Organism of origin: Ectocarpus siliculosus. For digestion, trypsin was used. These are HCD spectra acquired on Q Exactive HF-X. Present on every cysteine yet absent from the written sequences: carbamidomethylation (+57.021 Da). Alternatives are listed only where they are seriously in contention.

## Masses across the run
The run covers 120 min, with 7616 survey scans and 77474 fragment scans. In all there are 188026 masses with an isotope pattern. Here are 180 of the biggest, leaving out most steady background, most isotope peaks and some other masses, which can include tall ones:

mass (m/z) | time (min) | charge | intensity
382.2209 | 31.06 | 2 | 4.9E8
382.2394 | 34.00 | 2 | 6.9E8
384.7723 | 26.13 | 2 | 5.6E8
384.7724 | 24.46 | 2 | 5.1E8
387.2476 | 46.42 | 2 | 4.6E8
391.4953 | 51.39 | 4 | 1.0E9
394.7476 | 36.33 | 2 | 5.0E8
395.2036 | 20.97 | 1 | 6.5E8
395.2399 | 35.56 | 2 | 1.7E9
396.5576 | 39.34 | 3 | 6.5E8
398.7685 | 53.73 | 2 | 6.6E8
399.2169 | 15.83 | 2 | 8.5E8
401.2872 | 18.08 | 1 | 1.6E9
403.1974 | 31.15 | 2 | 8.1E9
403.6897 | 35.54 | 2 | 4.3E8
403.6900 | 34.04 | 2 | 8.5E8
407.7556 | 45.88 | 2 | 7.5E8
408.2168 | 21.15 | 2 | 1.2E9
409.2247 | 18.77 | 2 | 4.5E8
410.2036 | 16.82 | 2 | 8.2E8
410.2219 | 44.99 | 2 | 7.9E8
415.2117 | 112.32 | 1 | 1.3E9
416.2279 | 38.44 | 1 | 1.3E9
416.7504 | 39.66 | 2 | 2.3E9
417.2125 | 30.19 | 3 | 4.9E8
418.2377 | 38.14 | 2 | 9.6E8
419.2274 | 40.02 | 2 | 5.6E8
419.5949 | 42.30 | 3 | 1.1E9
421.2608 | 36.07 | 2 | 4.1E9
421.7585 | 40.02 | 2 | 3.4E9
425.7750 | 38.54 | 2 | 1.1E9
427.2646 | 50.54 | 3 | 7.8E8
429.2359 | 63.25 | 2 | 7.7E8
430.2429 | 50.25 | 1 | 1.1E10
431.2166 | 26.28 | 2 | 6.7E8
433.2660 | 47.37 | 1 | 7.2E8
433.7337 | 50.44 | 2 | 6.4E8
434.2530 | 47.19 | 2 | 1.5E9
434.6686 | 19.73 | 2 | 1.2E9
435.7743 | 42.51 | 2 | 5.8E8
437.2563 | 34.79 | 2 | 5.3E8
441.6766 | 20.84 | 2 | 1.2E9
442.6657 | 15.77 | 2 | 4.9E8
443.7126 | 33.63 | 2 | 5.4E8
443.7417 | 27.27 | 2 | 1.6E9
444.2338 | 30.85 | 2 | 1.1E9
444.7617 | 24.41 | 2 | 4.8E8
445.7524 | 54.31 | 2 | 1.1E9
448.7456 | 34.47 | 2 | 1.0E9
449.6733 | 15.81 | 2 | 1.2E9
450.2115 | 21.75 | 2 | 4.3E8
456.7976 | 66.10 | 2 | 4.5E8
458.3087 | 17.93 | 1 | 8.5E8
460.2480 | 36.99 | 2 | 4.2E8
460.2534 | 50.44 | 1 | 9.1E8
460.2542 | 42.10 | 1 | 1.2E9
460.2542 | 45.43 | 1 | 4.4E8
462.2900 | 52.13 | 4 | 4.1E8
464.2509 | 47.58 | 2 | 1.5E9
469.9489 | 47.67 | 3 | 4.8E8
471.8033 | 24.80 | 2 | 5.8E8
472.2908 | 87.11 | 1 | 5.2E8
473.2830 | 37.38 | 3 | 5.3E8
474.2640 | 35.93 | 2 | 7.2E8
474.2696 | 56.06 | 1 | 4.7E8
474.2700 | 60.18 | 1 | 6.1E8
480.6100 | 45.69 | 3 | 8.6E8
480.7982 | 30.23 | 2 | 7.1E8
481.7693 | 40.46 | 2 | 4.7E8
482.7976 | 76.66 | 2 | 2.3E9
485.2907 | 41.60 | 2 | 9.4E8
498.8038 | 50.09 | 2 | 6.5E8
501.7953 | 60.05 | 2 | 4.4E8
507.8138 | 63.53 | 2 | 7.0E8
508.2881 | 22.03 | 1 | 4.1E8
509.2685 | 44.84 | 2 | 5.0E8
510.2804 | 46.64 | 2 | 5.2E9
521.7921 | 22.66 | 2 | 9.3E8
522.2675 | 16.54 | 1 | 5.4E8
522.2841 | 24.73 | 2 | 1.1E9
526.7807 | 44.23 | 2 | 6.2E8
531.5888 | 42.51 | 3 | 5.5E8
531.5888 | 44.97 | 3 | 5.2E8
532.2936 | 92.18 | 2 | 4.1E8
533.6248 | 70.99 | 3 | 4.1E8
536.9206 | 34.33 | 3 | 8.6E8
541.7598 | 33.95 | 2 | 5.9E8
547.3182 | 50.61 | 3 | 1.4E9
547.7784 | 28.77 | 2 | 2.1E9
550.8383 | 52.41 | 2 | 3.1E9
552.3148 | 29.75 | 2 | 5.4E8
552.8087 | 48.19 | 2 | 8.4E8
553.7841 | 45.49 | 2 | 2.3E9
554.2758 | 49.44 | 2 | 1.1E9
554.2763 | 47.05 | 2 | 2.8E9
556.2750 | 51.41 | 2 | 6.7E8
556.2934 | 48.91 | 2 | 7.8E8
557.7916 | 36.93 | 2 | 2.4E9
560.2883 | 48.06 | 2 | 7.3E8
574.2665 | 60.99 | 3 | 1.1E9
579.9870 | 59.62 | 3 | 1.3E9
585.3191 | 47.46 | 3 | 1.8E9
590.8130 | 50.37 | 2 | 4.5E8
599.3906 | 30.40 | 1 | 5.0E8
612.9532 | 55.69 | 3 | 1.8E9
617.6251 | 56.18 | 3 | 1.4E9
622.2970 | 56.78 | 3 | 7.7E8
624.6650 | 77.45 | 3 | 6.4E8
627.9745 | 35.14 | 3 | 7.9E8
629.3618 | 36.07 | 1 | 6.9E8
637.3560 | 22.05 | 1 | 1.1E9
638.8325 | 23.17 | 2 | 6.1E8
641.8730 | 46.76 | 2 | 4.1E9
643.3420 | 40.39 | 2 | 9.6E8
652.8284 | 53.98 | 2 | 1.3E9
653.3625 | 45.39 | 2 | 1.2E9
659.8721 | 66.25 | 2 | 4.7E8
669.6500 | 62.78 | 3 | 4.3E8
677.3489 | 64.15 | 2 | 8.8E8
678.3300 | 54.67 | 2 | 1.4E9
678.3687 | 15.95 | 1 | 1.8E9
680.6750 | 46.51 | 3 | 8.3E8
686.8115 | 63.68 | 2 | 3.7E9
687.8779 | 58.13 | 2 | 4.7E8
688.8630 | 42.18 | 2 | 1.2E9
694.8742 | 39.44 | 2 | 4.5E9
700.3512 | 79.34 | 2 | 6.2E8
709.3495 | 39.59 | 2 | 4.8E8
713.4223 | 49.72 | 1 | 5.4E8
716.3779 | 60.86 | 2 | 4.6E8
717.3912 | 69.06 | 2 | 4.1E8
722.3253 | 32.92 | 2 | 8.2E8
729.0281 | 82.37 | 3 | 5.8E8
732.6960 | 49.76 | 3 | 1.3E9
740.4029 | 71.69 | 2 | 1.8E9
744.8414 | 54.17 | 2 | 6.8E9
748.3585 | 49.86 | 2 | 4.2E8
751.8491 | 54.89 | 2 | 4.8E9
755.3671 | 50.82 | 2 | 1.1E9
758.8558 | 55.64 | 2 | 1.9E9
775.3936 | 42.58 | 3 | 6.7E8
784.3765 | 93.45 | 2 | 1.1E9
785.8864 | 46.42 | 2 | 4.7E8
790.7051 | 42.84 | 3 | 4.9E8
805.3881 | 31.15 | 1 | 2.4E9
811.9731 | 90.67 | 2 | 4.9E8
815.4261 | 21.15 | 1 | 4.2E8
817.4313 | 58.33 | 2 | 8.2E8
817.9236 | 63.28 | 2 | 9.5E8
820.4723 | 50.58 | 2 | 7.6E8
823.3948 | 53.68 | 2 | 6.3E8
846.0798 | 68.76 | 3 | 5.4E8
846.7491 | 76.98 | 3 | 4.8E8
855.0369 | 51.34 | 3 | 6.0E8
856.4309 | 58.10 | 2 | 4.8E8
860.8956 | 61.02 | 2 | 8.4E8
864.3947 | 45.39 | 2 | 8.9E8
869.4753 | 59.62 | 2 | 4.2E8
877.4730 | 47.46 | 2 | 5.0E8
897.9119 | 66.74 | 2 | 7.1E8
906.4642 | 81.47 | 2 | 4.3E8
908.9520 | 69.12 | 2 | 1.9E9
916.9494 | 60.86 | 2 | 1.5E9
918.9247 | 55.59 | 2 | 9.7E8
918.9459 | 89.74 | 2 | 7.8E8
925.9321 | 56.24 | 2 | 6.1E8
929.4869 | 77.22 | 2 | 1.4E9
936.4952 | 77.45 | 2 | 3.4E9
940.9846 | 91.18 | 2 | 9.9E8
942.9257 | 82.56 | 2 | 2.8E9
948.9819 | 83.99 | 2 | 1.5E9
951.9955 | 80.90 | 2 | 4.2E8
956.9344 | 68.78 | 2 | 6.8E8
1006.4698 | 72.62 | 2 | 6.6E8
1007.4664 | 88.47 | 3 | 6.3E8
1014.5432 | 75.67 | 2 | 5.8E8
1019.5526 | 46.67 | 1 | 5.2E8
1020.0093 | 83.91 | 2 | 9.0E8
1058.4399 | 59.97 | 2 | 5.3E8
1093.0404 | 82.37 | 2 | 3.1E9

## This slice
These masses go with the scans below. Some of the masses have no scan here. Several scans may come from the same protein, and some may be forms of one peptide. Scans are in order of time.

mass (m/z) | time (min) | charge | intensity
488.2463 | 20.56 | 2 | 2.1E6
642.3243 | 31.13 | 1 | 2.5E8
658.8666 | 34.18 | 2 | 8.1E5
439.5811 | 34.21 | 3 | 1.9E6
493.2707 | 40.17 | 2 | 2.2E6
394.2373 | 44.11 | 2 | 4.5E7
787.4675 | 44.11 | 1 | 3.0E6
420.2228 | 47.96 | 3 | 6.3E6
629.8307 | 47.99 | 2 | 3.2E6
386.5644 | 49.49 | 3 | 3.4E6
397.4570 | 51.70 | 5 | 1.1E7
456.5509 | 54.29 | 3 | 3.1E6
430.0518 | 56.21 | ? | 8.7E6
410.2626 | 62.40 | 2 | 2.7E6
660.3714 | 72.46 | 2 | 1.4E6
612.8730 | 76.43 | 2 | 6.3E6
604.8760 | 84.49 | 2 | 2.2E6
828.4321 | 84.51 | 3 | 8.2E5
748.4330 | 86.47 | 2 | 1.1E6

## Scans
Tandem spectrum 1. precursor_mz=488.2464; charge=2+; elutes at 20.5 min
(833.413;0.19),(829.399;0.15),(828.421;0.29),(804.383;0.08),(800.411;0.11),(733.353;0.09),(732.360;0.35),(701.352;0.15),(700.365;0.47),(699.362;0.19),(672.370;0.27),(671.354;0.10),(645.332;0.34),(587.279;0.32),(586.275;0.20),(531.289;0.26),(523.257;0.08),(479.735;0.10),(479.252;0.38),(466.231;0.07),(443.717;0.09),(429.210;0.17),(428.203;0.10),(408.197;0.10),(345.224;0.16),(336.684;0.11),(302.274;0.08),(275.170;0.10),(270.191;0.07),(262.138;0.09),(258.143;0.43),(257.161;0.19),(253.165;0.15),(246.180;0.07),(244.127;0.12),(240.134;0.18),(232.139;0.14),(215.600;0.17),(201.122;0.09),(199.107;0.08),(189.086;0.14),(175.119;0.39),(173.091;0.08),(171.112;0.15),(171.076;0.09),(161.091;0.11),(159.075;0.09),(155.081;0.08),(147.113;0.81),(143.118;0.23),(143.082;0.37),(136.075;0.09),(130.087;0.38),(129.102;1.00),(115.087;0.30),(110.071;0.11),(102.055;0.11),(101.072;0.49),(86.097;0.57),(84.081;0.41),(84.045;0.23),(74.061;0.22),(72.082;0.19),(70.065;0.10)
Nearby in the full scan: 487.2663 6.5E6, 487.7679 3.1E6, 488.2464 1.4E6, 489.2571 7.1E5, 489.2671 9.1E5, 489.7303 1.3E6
Fragment annotation: 175.12 is y1, 232.14 is y2, 345.22 is y3, 531.29 is y5, 645.33 is y6, 732.36 is y7, 833.41 is y8, 143.08 is b2, 244.13 is b3, 443.72 is y9-H2O^2, 115.09 is a2, 479.74 is parent-NH3^2, 74.06 is imm(T), 84.05 is imm(E-H2O), 86.10 is imm(L/I), 102.06 is imm(E)
Best match: AATSNGEIGR
Match confidence: very strong, 99%
Source protein: Plastid lipid-associated protein/fibrillin conserved domain-containing protein (Esi_0077_0002, D8LSU5)

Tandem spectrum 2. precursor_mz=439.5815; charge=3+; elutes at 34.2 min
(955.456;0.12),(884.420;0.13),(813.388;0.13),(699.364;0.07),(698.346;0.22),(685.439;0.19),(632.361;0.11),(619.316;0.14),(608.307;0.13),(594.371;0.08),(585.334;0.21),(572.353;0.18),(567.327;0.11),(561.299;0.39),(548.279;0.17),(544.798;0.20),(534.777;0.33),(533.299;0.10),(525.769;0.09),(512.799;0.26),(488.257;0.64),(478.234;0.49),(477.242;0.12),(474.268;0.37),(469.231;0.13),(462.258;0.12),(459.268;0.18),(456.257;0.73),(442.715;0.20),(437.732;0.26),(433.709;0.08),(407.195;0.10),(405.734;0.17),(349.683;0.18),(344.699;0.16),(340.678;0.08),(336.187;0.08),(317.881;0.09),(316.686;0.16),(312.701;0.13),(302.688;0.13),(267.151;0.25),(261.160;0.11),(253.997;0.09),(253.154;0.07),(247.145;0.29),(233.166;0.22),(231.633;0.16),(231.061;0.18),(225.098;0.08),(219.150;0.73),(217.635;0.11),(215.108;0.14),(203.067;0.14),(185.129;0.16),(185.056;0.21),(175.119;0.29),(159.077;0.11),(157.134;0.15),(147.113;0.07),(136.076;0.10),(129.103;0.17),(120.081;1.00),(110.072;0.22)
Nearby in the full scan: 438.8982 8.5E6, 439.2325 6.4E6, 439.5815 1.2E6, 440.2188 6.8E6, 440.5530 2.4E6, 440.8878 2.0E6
Fragment annotation: 175.12 is y1, 477.24 is y4, 548.28 is y5, 619.32 is y6, 585.33 is b5, 567.33 is b5-H2O
Best match: REVLSIAATSNR
Match confidence: strong, 90%
Source protein: Plastid lipid-associated protein/fibrillin conserved domain-containing protein (Esi_0077_0002, D8LSU5)
Likely co-fragmented peptide: VFLAADHSPTTR, 3+, precursor 438.90. Ions: 247.15 is b2, 474.27 is y4, 561.30 is y5, 813.39 is y7, 884.42 is y8, 955.46 is y9

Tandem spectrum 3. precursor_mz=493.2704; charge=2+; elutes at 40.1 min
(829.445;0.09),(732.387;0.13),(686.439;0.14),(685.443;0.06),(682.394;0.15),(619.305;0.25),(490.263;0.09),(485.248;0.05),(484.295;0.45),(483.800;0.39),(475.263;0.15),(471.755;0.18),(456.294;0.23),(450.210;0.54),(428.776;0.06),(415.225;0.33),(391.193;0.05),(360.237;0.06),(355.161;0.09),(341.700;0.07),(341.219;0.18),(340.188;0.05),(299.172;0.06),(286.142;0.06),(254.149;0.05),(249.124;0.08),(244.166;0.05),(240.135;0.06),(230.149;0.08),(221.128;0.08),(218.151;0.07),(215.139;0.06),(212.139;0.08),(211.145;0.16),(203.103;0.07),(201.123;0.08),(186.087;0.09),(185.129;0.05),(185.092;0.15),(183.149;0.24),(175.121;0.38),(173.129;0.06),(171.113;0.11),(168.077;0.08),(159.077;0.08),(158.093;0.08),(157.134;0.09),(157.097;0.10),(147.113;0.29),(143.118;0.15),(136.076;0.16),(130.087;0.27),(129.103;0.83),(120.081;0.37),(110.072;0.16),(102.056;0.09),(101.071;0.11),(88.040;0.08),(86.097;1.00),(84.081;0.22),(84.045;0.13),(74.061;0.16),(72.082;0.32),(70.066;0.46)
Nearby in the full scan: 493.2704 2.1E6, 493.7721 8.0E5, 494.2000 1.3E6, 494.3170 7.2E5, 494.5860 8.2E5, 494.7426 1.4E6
Fragment annotation: 175.12 is y1, 391.19 is y3, 490.26 is y4, 619.31 is y5, 732.39 is y6, 829.45 is y7, 415.23 is y7^2, 157.10 is b2, 254.15 is b3, 158.09 is y1-NH3, 129.10 is a2, 340.19 is int. PLE, 70.07 is imm(P), 72.08 is imm(V), 84.05 is imm(E-H2O), 86.10 is imm(L/I), 102.06 is imm(E)
Best match: GVPLEVSER
Match confidence: strong, 85%
Source protein: Branched-chain-amino-acid aminotransferase (BCAT3, D8LT77)

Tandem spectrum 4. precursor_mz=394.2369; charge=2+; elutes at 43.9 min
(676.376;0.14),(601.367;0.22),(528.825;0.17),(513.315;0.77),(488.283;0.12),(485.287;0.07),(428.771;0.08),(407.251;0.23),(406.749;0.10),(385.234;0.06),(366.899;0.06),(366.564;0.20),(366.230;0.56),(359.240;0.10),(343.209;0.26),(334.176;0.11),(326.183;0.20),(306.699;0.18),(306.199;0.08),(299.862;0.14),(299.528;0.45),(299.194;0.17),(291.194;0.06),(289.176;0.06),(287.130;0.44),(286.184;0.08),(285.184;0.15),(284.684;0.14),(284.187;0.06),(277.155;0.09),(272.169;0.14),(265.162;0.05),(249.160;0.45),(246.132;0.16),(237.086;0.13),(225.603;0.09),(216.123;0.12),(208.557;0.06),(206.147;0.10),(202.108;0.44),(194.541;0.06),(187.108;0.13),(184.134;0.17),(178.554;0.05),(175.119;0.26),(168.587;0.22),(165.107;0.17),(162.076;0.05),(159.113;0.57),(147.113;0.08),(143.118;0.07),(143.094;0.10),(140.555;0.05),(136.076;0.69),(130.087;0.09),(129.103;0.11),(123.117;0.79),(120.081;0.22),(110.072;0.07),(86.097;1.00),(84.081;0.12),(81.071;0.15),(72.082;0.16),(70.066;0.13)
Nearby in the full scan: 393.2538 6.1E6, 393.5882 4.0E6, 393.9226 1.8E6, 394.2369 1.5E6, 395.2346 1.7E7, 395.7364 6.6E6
Fragment annotation: 175.12 is y1, 359.24 is y3, 488.28 is y4, 601.37 is y5, 187.11 is b2, 159.11 is a2, 385.23 is parent-H2O^2, 72.08 is imm(V), 86.10 is imm(L/I)
Best match: SVLELAR
Match confidence: strong, 90%
Source protein: Branched-chain-amino-acid aminotransferase (BCAT3, D8LT77)
Likely co-fragmented peptide: LYGIPAR, 2+, precursor 395.23. Ions: 277.16 is b2, 334.18 is b3, 343.21 is y3, 513.32 is y5, 676.38 is y6

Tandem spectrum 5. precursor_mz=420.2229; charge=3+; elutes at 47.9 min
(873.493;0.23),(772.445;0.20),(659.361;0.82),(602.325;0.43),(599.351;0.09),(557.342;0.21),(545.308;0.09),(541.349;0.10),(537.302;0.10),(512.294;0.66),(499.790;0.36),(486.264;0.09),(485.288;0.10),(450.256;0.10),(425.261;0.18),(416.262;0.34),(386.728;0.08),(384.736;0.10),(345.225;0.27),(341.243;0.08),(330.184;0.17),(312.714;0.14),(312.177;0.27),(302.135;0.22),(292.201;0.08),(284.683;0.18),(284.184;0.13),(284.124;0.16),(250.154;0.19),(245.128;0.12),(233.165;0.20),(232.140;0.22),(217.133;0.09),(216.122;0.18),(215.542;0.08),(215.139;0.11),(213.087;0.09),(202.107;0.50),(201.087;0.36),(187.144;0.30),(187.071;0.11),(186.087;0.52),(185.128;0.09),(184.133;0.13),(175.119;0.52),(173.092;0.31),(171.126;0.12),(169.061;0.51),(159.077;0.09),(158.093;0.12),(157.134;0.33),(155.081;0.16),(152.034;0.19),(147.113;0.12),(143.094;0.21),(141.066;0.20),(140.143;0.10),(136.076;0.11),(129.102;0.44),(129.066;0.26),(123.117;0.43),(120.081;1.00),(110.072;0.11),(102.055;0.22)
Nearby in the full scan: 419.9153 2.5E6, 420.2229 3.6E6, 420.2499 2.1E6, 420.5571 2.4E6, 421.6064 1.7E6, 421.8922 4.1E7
Fragment annotation: 175.12 is y1, 312.18 is y2, 425.26 is y3, 512.29 is y4, 659.36 is y5, 330.18 is y5^2, 772.45 is y6, 386.73 is y6^2, 873.49 is y7, 186.09 is b2, 169.06 is b2-NH3, 158.09 is a2, 284.12 is int. AET-H2O, 302.14 is int. AET, 102.06 is imm(E), 110.07 is imm(H), 120.08 is imm(F)
Best match: GQAETLFSLHR
Match confidence: very strong, 99%
Source protein: Plastid lipid-associated protein/fibrillin conserved domain-containing protein (Esi_0077_0002, D8LSU5)

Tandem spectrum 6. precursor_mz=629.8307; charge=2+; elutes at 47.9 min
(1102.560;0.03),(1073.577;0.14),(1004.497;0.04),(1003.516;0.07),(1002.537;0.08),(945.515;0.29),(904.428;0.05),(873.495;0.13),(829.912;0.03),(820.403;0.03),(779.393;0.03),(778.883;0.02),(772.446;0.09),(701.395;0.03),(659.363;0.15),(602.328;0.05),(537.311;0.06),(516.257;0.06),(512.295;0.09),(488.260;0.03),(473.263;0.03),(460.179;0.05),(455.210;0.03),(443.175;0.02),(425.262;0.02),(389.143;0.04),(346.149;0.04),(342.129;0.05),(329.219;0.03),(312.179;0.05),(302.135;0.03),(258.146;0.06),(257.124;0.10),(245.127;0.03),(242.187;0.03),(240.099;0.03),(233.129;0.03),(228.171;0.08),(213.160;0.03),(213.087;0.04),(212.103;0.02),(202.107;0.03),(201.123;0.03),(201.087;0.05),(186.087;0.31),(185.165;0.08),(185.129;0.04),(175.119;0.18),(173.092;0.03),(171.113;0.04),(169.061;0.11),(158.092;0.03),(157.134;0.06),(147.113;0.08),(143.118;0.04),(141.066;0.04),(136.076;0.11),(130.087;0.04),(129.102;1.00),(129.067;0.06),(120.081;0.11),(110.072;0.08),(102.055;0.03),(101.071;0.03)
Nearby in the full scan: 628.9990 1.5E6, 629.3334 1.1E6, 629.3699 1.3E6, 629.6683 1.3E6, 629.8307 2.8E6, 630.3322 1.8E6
The same neutral mass as scan 5, in a different charge state and at about the same time. Recurring here: that scan's b2, y1, y2, y3, y4, y5, y6 and y7.
Fragment annotation: 175.12 is y1, 312.18 is y2, 425.26 is y3, 512.30 is y4, 659.36 is y5, 772.45 is y6, 873.50 is y7, 1002.54 is y8, 1073.58 is y9, 186.09 is b2, 257.12 is b3, 169.06 is b2-NH3, 240.10 is b3-NH3, 158.09 is a2, 302.14 is int. AET, 101.07 is imm(Q), 102.06 is imm(E), 110.07 is imm(H), 120.08 is imm(F)
Best match: GQAETLFSLHR
Match confidence: very strong, 99%
Source protein: Plastid lipid-associated protein/fibrillin conserved domain-containing protein (Esi_0077_0002, D8LSU5)

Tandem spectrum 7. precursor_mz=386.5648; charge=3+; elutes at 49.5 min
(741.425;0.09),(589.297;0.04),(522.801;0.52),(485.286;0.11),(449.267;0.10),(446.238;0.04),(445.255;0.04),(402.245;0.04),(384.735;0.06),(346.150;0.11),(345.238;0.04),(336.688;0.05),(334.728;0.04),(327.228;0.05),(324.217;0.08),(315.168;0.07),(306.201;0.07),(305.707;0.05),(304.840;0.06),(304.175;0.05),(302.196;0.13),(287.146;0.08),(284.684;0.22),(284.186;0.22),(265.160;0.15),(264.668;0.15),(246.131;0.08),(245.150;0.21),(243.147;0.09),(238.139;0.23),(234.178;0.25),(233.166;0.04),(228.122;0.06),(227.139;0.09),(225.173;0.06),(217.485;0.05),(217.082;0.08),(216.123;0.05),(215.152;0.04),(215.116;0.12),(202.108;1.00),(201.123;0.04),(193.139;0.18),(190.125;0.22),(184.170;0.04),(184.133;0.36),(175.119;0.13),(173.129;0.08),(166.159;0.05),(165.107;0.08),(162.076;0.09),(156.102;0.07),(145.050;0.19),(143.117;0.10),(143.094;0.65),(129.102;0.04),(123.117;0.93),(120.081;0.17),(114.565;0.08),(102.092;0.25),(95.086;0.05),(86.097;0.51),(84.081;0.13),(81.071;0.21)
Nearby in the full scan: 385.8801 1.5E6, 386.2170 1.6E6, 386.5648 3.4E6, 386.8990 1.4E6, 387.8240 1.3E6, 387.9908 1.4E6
Fragment annotation: 175.12 is y1, 402.25 is y3, 741.43 is y6, 449.27 is y7^2, 522.80 is y8^2, 243.15 is b2-H2O, 233.17 is a2, 86.10 is imm(L/I), 120.08 is imm(F)
Best match: LFRPELNIR
Match confidence: very strong, 99%
Source protein: Branched-chain-amino-acid aminotransferase (BCAT3, D8LT77)

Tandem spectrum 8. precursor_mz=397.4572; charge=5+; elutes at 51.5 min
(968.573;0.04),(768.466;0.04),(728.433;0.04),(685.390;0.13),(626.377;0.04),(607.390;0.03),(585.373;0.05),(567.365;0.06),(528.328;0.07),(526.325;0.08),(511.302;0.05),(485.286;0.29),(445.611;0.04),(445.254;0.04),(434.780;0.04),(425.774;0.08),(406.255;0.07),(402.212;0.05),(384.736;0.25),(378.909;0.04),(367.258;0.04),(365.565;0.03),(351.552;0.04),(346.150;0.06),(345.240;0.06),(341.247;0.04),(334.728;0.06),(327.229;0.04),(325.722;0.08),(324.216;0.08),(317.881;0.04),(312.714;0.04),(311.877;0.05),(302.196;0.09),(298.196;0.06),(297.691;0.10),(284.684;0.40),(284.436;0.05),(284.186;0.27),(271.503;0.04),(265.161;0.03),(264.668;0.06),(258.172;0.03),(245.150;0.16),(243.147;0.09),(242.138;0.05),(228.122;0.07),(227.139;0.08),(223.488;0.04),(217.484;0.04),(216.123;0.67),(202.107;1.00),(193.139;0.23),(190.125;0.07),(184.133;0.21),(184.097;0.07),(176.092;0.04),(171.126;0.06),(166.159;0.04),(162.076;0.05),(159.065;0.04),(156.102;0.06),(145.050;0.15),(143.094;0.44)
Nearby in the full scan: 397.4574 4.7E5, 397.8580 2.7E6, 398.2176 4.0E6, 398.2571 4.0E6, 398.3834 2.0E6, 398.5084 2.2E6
Fragment annotation: none made
Best match: not identified

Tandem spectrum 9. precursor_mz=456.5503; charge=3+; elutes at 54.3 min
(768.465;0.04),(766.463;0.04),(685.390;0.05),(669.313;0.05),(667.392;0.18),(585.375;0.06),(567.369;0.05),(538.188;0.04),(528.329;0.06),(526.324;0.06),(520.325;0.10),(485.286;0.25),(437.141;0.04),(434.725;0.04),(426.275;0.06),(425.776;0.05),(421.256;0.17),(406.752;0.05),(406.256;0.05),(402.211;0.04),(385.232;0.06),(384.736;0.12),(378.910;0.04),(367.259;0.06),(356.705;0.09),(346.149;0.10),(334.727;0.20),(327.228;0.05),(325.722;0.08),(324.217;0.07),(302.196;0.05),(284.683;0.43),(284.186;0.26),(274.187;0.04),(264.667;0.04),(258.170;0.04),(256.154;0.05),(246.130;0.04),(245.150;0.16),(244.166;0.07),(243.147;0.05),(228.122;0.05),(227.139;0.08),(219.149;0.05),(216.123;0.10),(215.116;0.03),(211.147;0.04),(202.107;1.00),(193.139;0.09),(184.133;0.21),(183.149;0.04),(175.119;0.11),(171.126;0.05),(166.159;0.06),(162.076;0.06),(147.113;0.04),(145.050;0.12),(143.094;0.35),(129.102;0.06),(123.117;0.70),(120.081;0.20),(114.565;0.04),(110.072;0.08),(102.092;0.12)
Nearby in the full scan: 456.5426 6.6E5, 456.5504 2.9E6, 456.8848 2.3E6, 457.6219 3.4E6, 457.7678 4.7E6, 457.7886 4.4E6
Fragment annotation: 175.12 is y1, 274.19 is y2, 421.26 is y3, 520.33 is y4, 667.39 is y5, 766.46 is y6, 538.19 is b5-CH4SO, 110.07 is imm(H), 120.08 is imm(F)
Best match: M[Oxidation]SDDHVFVFVR
Match confidence: strong, 90%
Source protein: Plastid lipid-associated protein/fibrillin conserved domain-containing protein (Esi_0077_0002, D8LSU5)

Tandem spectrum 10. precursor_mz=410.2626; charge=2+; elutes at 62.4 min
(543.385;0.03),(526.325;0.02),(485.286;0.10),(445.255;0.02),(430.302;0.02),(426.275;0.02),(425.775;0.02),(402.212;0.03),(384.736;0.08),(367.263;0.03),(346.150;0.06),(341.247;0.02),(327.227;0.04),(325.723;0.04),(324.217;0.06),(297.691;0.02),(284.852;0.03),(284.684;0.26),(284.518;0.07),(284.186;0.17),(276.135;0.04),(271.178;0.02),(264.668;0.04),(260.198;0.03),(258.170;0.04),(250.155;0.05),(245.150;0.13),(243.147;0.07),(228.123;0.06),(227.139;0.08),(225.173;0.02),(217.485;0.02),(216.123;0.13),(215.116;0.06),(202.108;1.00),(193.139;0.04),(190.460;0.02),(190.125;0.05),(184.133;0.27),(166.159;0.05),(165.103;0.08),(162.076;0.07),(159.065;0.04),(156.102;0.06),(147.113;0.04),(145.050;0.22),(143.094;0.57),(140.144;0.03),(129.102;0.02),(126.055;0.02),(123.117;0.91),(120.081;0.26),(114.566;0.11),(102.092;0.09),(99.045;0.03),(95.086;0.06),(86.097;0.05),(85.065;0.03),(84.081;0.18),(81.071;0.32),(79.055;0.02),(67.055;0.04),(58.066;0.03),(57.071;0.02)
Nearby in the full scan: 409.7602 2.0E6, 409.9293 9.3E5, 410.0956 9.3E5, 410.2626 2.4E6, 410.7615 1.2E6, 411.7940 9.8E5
Fragment annotation: none made
Best match: none found

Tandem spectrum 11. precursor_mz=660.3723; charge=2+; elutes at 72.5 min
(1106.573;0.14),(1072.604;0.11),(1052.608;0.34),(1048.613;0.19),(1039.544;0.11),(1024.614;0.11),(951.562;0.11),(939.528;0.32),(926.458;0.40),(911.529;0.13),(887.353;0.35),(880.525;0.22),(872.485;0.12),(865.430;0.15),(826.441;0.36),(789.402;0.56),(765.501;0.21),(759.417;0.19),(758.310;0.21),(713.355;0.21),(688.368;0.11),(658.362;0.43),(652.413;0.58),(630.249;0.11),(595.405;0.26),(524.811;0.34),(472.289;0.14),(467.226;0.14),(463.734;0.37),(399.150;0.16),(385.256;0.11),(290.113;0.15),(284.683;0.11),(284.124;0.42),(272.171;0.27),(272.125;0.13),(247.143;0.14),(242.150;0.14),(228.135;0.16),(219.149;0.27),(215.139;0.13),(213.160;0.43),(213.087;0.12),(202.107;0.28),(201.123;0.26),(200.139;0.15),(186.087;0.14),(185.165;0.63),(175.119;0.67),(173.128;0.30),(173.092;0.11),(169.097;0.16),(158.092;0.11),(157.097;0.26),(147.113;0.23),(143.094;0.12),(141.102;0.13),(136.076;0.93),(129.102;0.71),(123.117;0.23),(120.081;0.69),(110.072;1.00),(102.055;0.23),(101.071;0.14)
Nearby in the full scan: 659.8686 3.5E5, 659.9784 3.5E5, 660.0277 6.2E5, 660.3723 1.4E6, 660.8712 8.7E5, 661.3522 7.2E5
Fragment annotation: 175.12 is y1, 272.17 is y2, 385.26 is y3, 652.41 is y6, 765.50 is y7, 880.53 is y8, 951.56 is y9, 1048.61 is y10, 524.81 is y10^2, 157.10 is b2, 272.13 is b3, 158.09 is y1-NH3, 129.10 is a2, 284.12 is int. DPA, 399.15 is int. DPAD
Best match: GVDPADLGPILPR
Match confidence: very strong, 99%
Source protein: Pheophorbide a oxygenase, putative chloroplast (PAO2, D7FSH5)

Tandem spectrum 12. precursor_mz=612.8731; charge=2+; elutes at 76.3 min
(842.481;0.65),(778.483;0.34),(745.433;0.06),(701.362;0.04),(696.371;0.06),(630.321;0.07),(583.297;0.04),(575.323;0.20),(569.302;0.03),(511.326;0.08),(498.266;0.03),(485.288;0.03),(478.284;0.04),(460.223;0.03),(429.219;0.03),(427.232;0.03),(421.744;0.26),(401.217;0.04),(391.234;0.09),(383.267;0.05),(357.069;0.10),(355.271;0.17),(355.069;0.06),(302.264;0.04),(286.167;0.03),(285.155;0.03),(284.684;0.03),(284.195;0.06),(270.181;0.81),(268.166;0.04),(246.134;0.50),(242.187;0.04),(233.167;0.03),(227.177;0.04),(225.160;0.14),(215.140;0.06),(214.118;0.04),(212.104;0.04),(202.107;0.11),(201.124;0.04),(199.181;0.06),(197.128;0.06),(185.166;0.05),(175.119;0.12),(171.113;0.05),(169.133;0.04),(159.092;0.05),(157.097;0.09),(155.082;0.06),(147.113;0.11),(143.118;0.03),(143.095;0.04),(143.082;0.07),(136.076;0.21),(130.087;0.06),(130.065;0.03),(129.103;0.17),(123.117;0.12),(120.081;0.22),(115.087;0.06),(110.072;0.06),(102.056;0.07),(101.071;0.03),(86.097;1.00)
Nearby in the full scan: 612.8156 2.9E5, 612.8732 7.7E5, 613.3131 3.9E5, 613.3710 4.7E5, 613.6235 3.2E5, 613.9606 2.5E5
Fragment annotation: 147.11 is y1, 575.32 is y5, 745.43 is y7, 842.48 is y8, 421.74 is y8^2, 478.28 is y9^2, 157.10 is b2, 270.18 is b3, 383.27 is b4, 130.09 is y1-NH3, 511.33 is y5-CH4SO, 778.48 is y8-CH4SO, 129.10 is a2, 242.19 is a3, 355.27 is a4, 143.12 is int. GL-CO, 155.08 is int. PG, 171.11 is int. GL, 199.18 is int. LL-CO, 227.18 is int. LL, 268.17 is int. LPG, 284.20 is int. GLL, 429.22 is int. LPM[Oxidation]A, 86.10 is imm(L/I)
Best match: VGLLPGLPM[Oxidation]ALK
Match confidence: very strong, 99%
Source protein: Plastid lipid-associated protein/fibrillin conserved domain-containing protein (Esi_0077_0002, D8LSU5)

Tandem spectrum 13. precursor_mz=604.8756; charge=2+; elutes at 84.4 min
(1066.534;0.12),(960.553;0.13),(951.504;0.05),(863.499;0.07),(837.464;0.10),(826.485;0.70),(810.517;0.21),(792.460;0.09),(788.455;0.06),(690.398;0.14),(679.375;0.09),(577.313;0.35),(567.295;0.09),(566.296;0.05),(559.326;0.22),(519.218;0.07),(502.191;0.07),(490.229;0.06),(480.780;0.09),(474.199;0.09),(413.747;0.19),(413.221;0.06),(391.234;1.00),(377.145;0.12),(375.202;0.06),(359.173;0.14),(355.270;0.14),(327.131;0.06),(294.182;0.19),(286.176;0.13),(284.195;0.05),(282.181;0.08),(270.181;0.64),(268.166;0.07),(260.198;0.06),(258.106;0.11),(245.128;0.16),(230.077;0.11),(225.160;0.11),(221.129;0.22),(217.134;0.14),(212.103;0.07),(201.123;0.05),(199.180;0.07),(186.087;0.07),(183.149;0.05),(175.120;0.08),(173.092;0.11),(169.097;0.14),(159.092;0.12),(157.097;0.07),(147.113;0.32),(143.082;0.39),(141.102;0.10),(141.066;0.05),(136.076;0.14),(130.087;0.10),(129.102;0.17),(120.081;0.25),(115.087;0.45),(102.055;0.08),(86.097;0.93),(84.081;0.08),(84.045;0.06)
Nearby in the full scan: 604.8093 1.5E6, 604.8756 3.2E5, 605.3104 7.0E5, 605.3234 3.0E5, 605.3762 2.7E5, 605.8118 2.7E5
Compared with scan 12, this peptide measures about 16.00 Da lighter. Recurring here: scan 12's b2, b3 and y1. Moved by the same mass, divided by the ion's charge: that scan's y5 to 559.33, y8 to 826.49, y8^2 to 413.75.
Fragment annotation: 147.11 is y1, 260.20 is y2, 559.33 is y5, 826.49 is y8, 413.75 is y8^2, 157.10 is b2, 270.18 is b3, 130.09 is y1-NH3, 129.10 is a2, 268.17 is int. LPG, 284.20 is int. GLL, 413.22 is int. LPMA, 567.30 is int. PGLPMA, 84.08 is imm(K-NH3), 86.10 is imm(L/I)
Best match: VGLLPGLPMALK
Match confidence: very strong, 99%
Source protein: Plastid lipid-associated protein/fibrillin conserved domain-containing protein (Esi_0077_0002, D8LSU5)
Likely co-fragmented peptide: TFPALLDLYR, 2+, precursor 604.84. Ions: 175.12 is y1, 566.30 is y4, 679.38 is y5, 792.46 is y6, 863.50 is y7, 960.55 is y8

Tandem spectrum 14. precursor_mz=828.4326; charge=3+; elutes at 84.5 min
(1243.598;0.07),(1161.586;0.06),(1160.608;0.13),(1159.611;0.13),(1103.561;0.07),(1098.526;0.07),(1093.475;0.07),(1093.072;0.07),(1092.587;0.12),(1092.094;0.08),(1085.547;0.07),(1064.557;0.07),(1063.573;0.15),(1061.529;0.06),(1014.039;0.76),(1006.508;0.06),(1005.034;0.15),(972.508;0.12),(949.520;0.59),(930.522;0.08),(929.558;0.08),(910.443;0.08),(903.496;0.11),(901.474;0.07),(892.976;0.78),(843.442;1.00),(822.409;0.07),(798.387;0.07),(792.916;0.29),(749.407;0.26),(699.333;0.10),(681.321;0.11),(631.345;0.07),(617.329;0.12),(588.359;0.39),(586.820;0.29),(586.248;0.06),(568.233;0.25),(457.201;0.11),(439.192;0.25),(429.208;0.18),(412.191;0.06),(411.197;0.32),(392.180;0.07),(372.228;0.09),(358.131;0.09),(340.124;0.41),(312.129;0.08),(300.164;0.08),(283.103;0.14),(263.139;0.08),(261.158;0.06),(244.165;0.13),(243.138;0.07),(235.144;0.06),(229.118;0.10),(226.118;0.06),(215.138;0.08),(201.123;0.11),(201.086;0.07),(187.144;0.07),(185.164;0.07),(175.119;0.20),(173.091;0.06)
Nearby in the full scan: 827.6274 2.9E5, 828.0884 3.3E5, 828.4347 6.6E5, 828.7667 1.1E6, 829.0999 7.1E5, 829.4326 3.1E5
Fragment annotation: 175.12 is y1, 588.36 is y5, 929.56 is y8, 586.82 is y11^2, 749.41 is y14^2, 792.92 is y15^2, 843.44 is y16^2, 892.98 is y17^2, 949.52 is y18^2, 1014.04 is y19^2, 1063.57 is y20^2, 1092.09 is y21^2, 358.13 is b5, 457.20 is b6, 586.25 is b7, 699.33 is b8, 798.39 is b9, 1005.03 is y19-H2O^2, 283.10 is b4-H2O, 340.12 is b5-H2O, 439.19 is b6-H2O, 568.23 is b7-H2O, 681.32 is b8-H2O, 429.21 is a6, 201.12 is int. VT, 229.12 is int. VE, 1092.59 is y21^2 13C
Best match: EGGGGVELVTSPLDAGDILDGVTRR
Match confidence: very strong, 99%
Source protein: Branched-chain-amino-acid aminotransferase (BCAT3, D8LT77)

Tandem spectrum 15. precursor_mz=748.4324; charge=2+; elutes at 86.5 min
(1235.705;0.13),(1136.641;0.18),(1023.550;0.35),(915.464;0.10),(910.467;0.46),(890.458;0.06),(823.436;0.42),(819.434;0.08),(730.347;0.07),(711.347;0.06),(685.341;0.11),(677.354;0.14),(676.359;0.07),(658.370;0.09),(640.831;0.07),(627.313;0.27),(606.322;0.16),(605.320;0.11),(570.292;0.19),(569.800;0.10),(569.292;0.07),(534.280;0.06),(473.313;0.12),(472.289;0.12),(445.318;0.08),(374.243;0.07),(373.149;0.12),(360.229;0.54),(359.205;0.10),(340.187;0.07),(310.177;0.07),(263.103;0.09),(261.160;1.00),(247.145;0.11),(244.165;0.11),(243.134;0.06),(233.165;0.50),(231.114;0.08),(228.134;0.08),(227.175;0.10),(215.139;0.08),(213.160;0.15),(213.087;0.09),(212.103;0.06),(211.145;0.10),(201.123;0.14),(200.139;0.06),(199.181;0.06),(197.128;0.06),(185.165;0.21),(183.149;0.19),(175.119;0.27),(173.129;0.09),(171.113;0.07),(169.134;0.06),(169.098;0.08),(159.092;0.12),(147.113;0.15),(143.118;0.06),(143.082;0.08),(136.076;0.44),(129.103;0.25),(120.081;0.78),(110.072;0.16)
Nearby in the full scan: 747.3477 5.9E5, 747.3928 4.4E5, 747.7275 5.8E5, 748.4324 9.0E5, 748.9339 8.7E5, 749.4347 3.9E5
Fragment annotation: 147.11 is y1, 310.18 is y2, 570.29 is y4, 627.31 is y5, 823.44 is y7, 910.47 is y8, 1023.55 is y9, 1136.64 is y10, 1235.71 is y11, 261.16 is b2, 360.23 is b3, 473.31 is b4, 129.10 is y1-H2O, 233.17 is a2, 445.32 is a4, 169.13 is int. PV-CO, 173.13 is int. LS-CO, 185.17 is int. VI-CO, 197.13 is int. PV, 199.18 is int. IL-CO, 201.12 is int. LS, 213.16 is int. VI, 227.18 is int. IL, 247.15 is int. FV, 120.08 is imm(F), 136.08 is imm(Y)
Best match: LFVILSPVGPYYK
Match confidence: very strong, 99%
Source protein: Branched-chain-amino-acid aminotransferase (BCAT3, D8LT77)

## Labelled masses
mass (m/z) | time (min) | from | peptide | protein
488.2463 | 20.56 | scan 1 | AATSNGEIGR | Plastid lipid-associated protein/fibrillin conserved domain-containing protein (D8LSU5)
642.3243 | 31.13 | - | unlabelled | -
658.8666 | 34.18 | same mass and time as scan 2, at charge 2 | REVLSIAATSNR | Plastid lipid-associated protein/fibrillin conserved domain-containing protein (D8LSU5)
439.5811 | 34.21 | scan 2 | REVLSIAATSNR | Plastid lipid-associated protein/fibrillin conserved domain-containing protein (D8LSU5)
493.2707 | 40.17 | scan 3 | GVPLEVSER | BCAT3
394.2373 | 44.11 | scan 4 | SVLELAR | BCAT3
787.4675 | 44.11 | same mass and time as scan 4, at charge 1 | SVLELAR | BCAT3
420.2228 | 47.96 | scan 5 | GQAETLFSLHR | Plastid lipid-associated protein/fibrillin conserved domain-containing protein (D8LSU5)
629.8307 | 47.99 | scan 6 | GQAETLFSLHR | Plastid lipid-associated protein/fibrillin conserved domain-containing protein (D8LSU5)
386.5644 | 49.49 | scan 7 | LFRPELNIR | BCAT3
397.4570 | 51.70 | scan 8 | unlabelled | -
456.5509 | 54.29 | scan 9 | M[Oxidation]SDDHVFVFVR | Plastid lipid-associated protein/fibrillin conserved domain-containing protein (D8LSU5)
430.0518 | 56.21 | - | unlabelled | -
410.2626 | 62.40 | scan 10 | unlabelled | -
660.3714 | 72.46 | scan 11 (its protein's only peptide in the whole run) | GVDPADLGPILPR | PAO2 (rests on one peptide)
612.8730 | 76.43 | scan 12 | VGLLPGLPM[Oxidation]ALK | Plastid lipid-associated protein/fibrillin conserved domain-containing protein (D8LSU5)
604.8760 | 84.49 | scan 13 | VGLLPGLPMALK | Plastid lipid-associated protein/fibrillin conserved domain-containing protein (D8LSU5)
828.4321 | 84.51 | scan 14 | EGGGGVELVTSPLDAGDILDGVTRR | BCAT3
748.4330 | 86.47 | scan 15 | LFVILSPVGPYYK | BCAT3

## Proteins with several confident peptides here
- Scans 1, 2, 5, 6, 9, 12 and 13: 5 peptides of Plastid lipid-associated protein/fibrillin conserved domain-containing protein (Esi_0077_0002, D8LSU5). These scans cover residues 39-50, 116-136, 154-165 and 203-213 of its 215 residues.
- Scans 3, 4, 7, 14 and 15: 5 peptides of Branched-chain-amino-acid aminotransferase (BCAT3, D8LT77). These scans cover residues 171-179, 244-256, 331-362 and 370-378 of its 430 residues.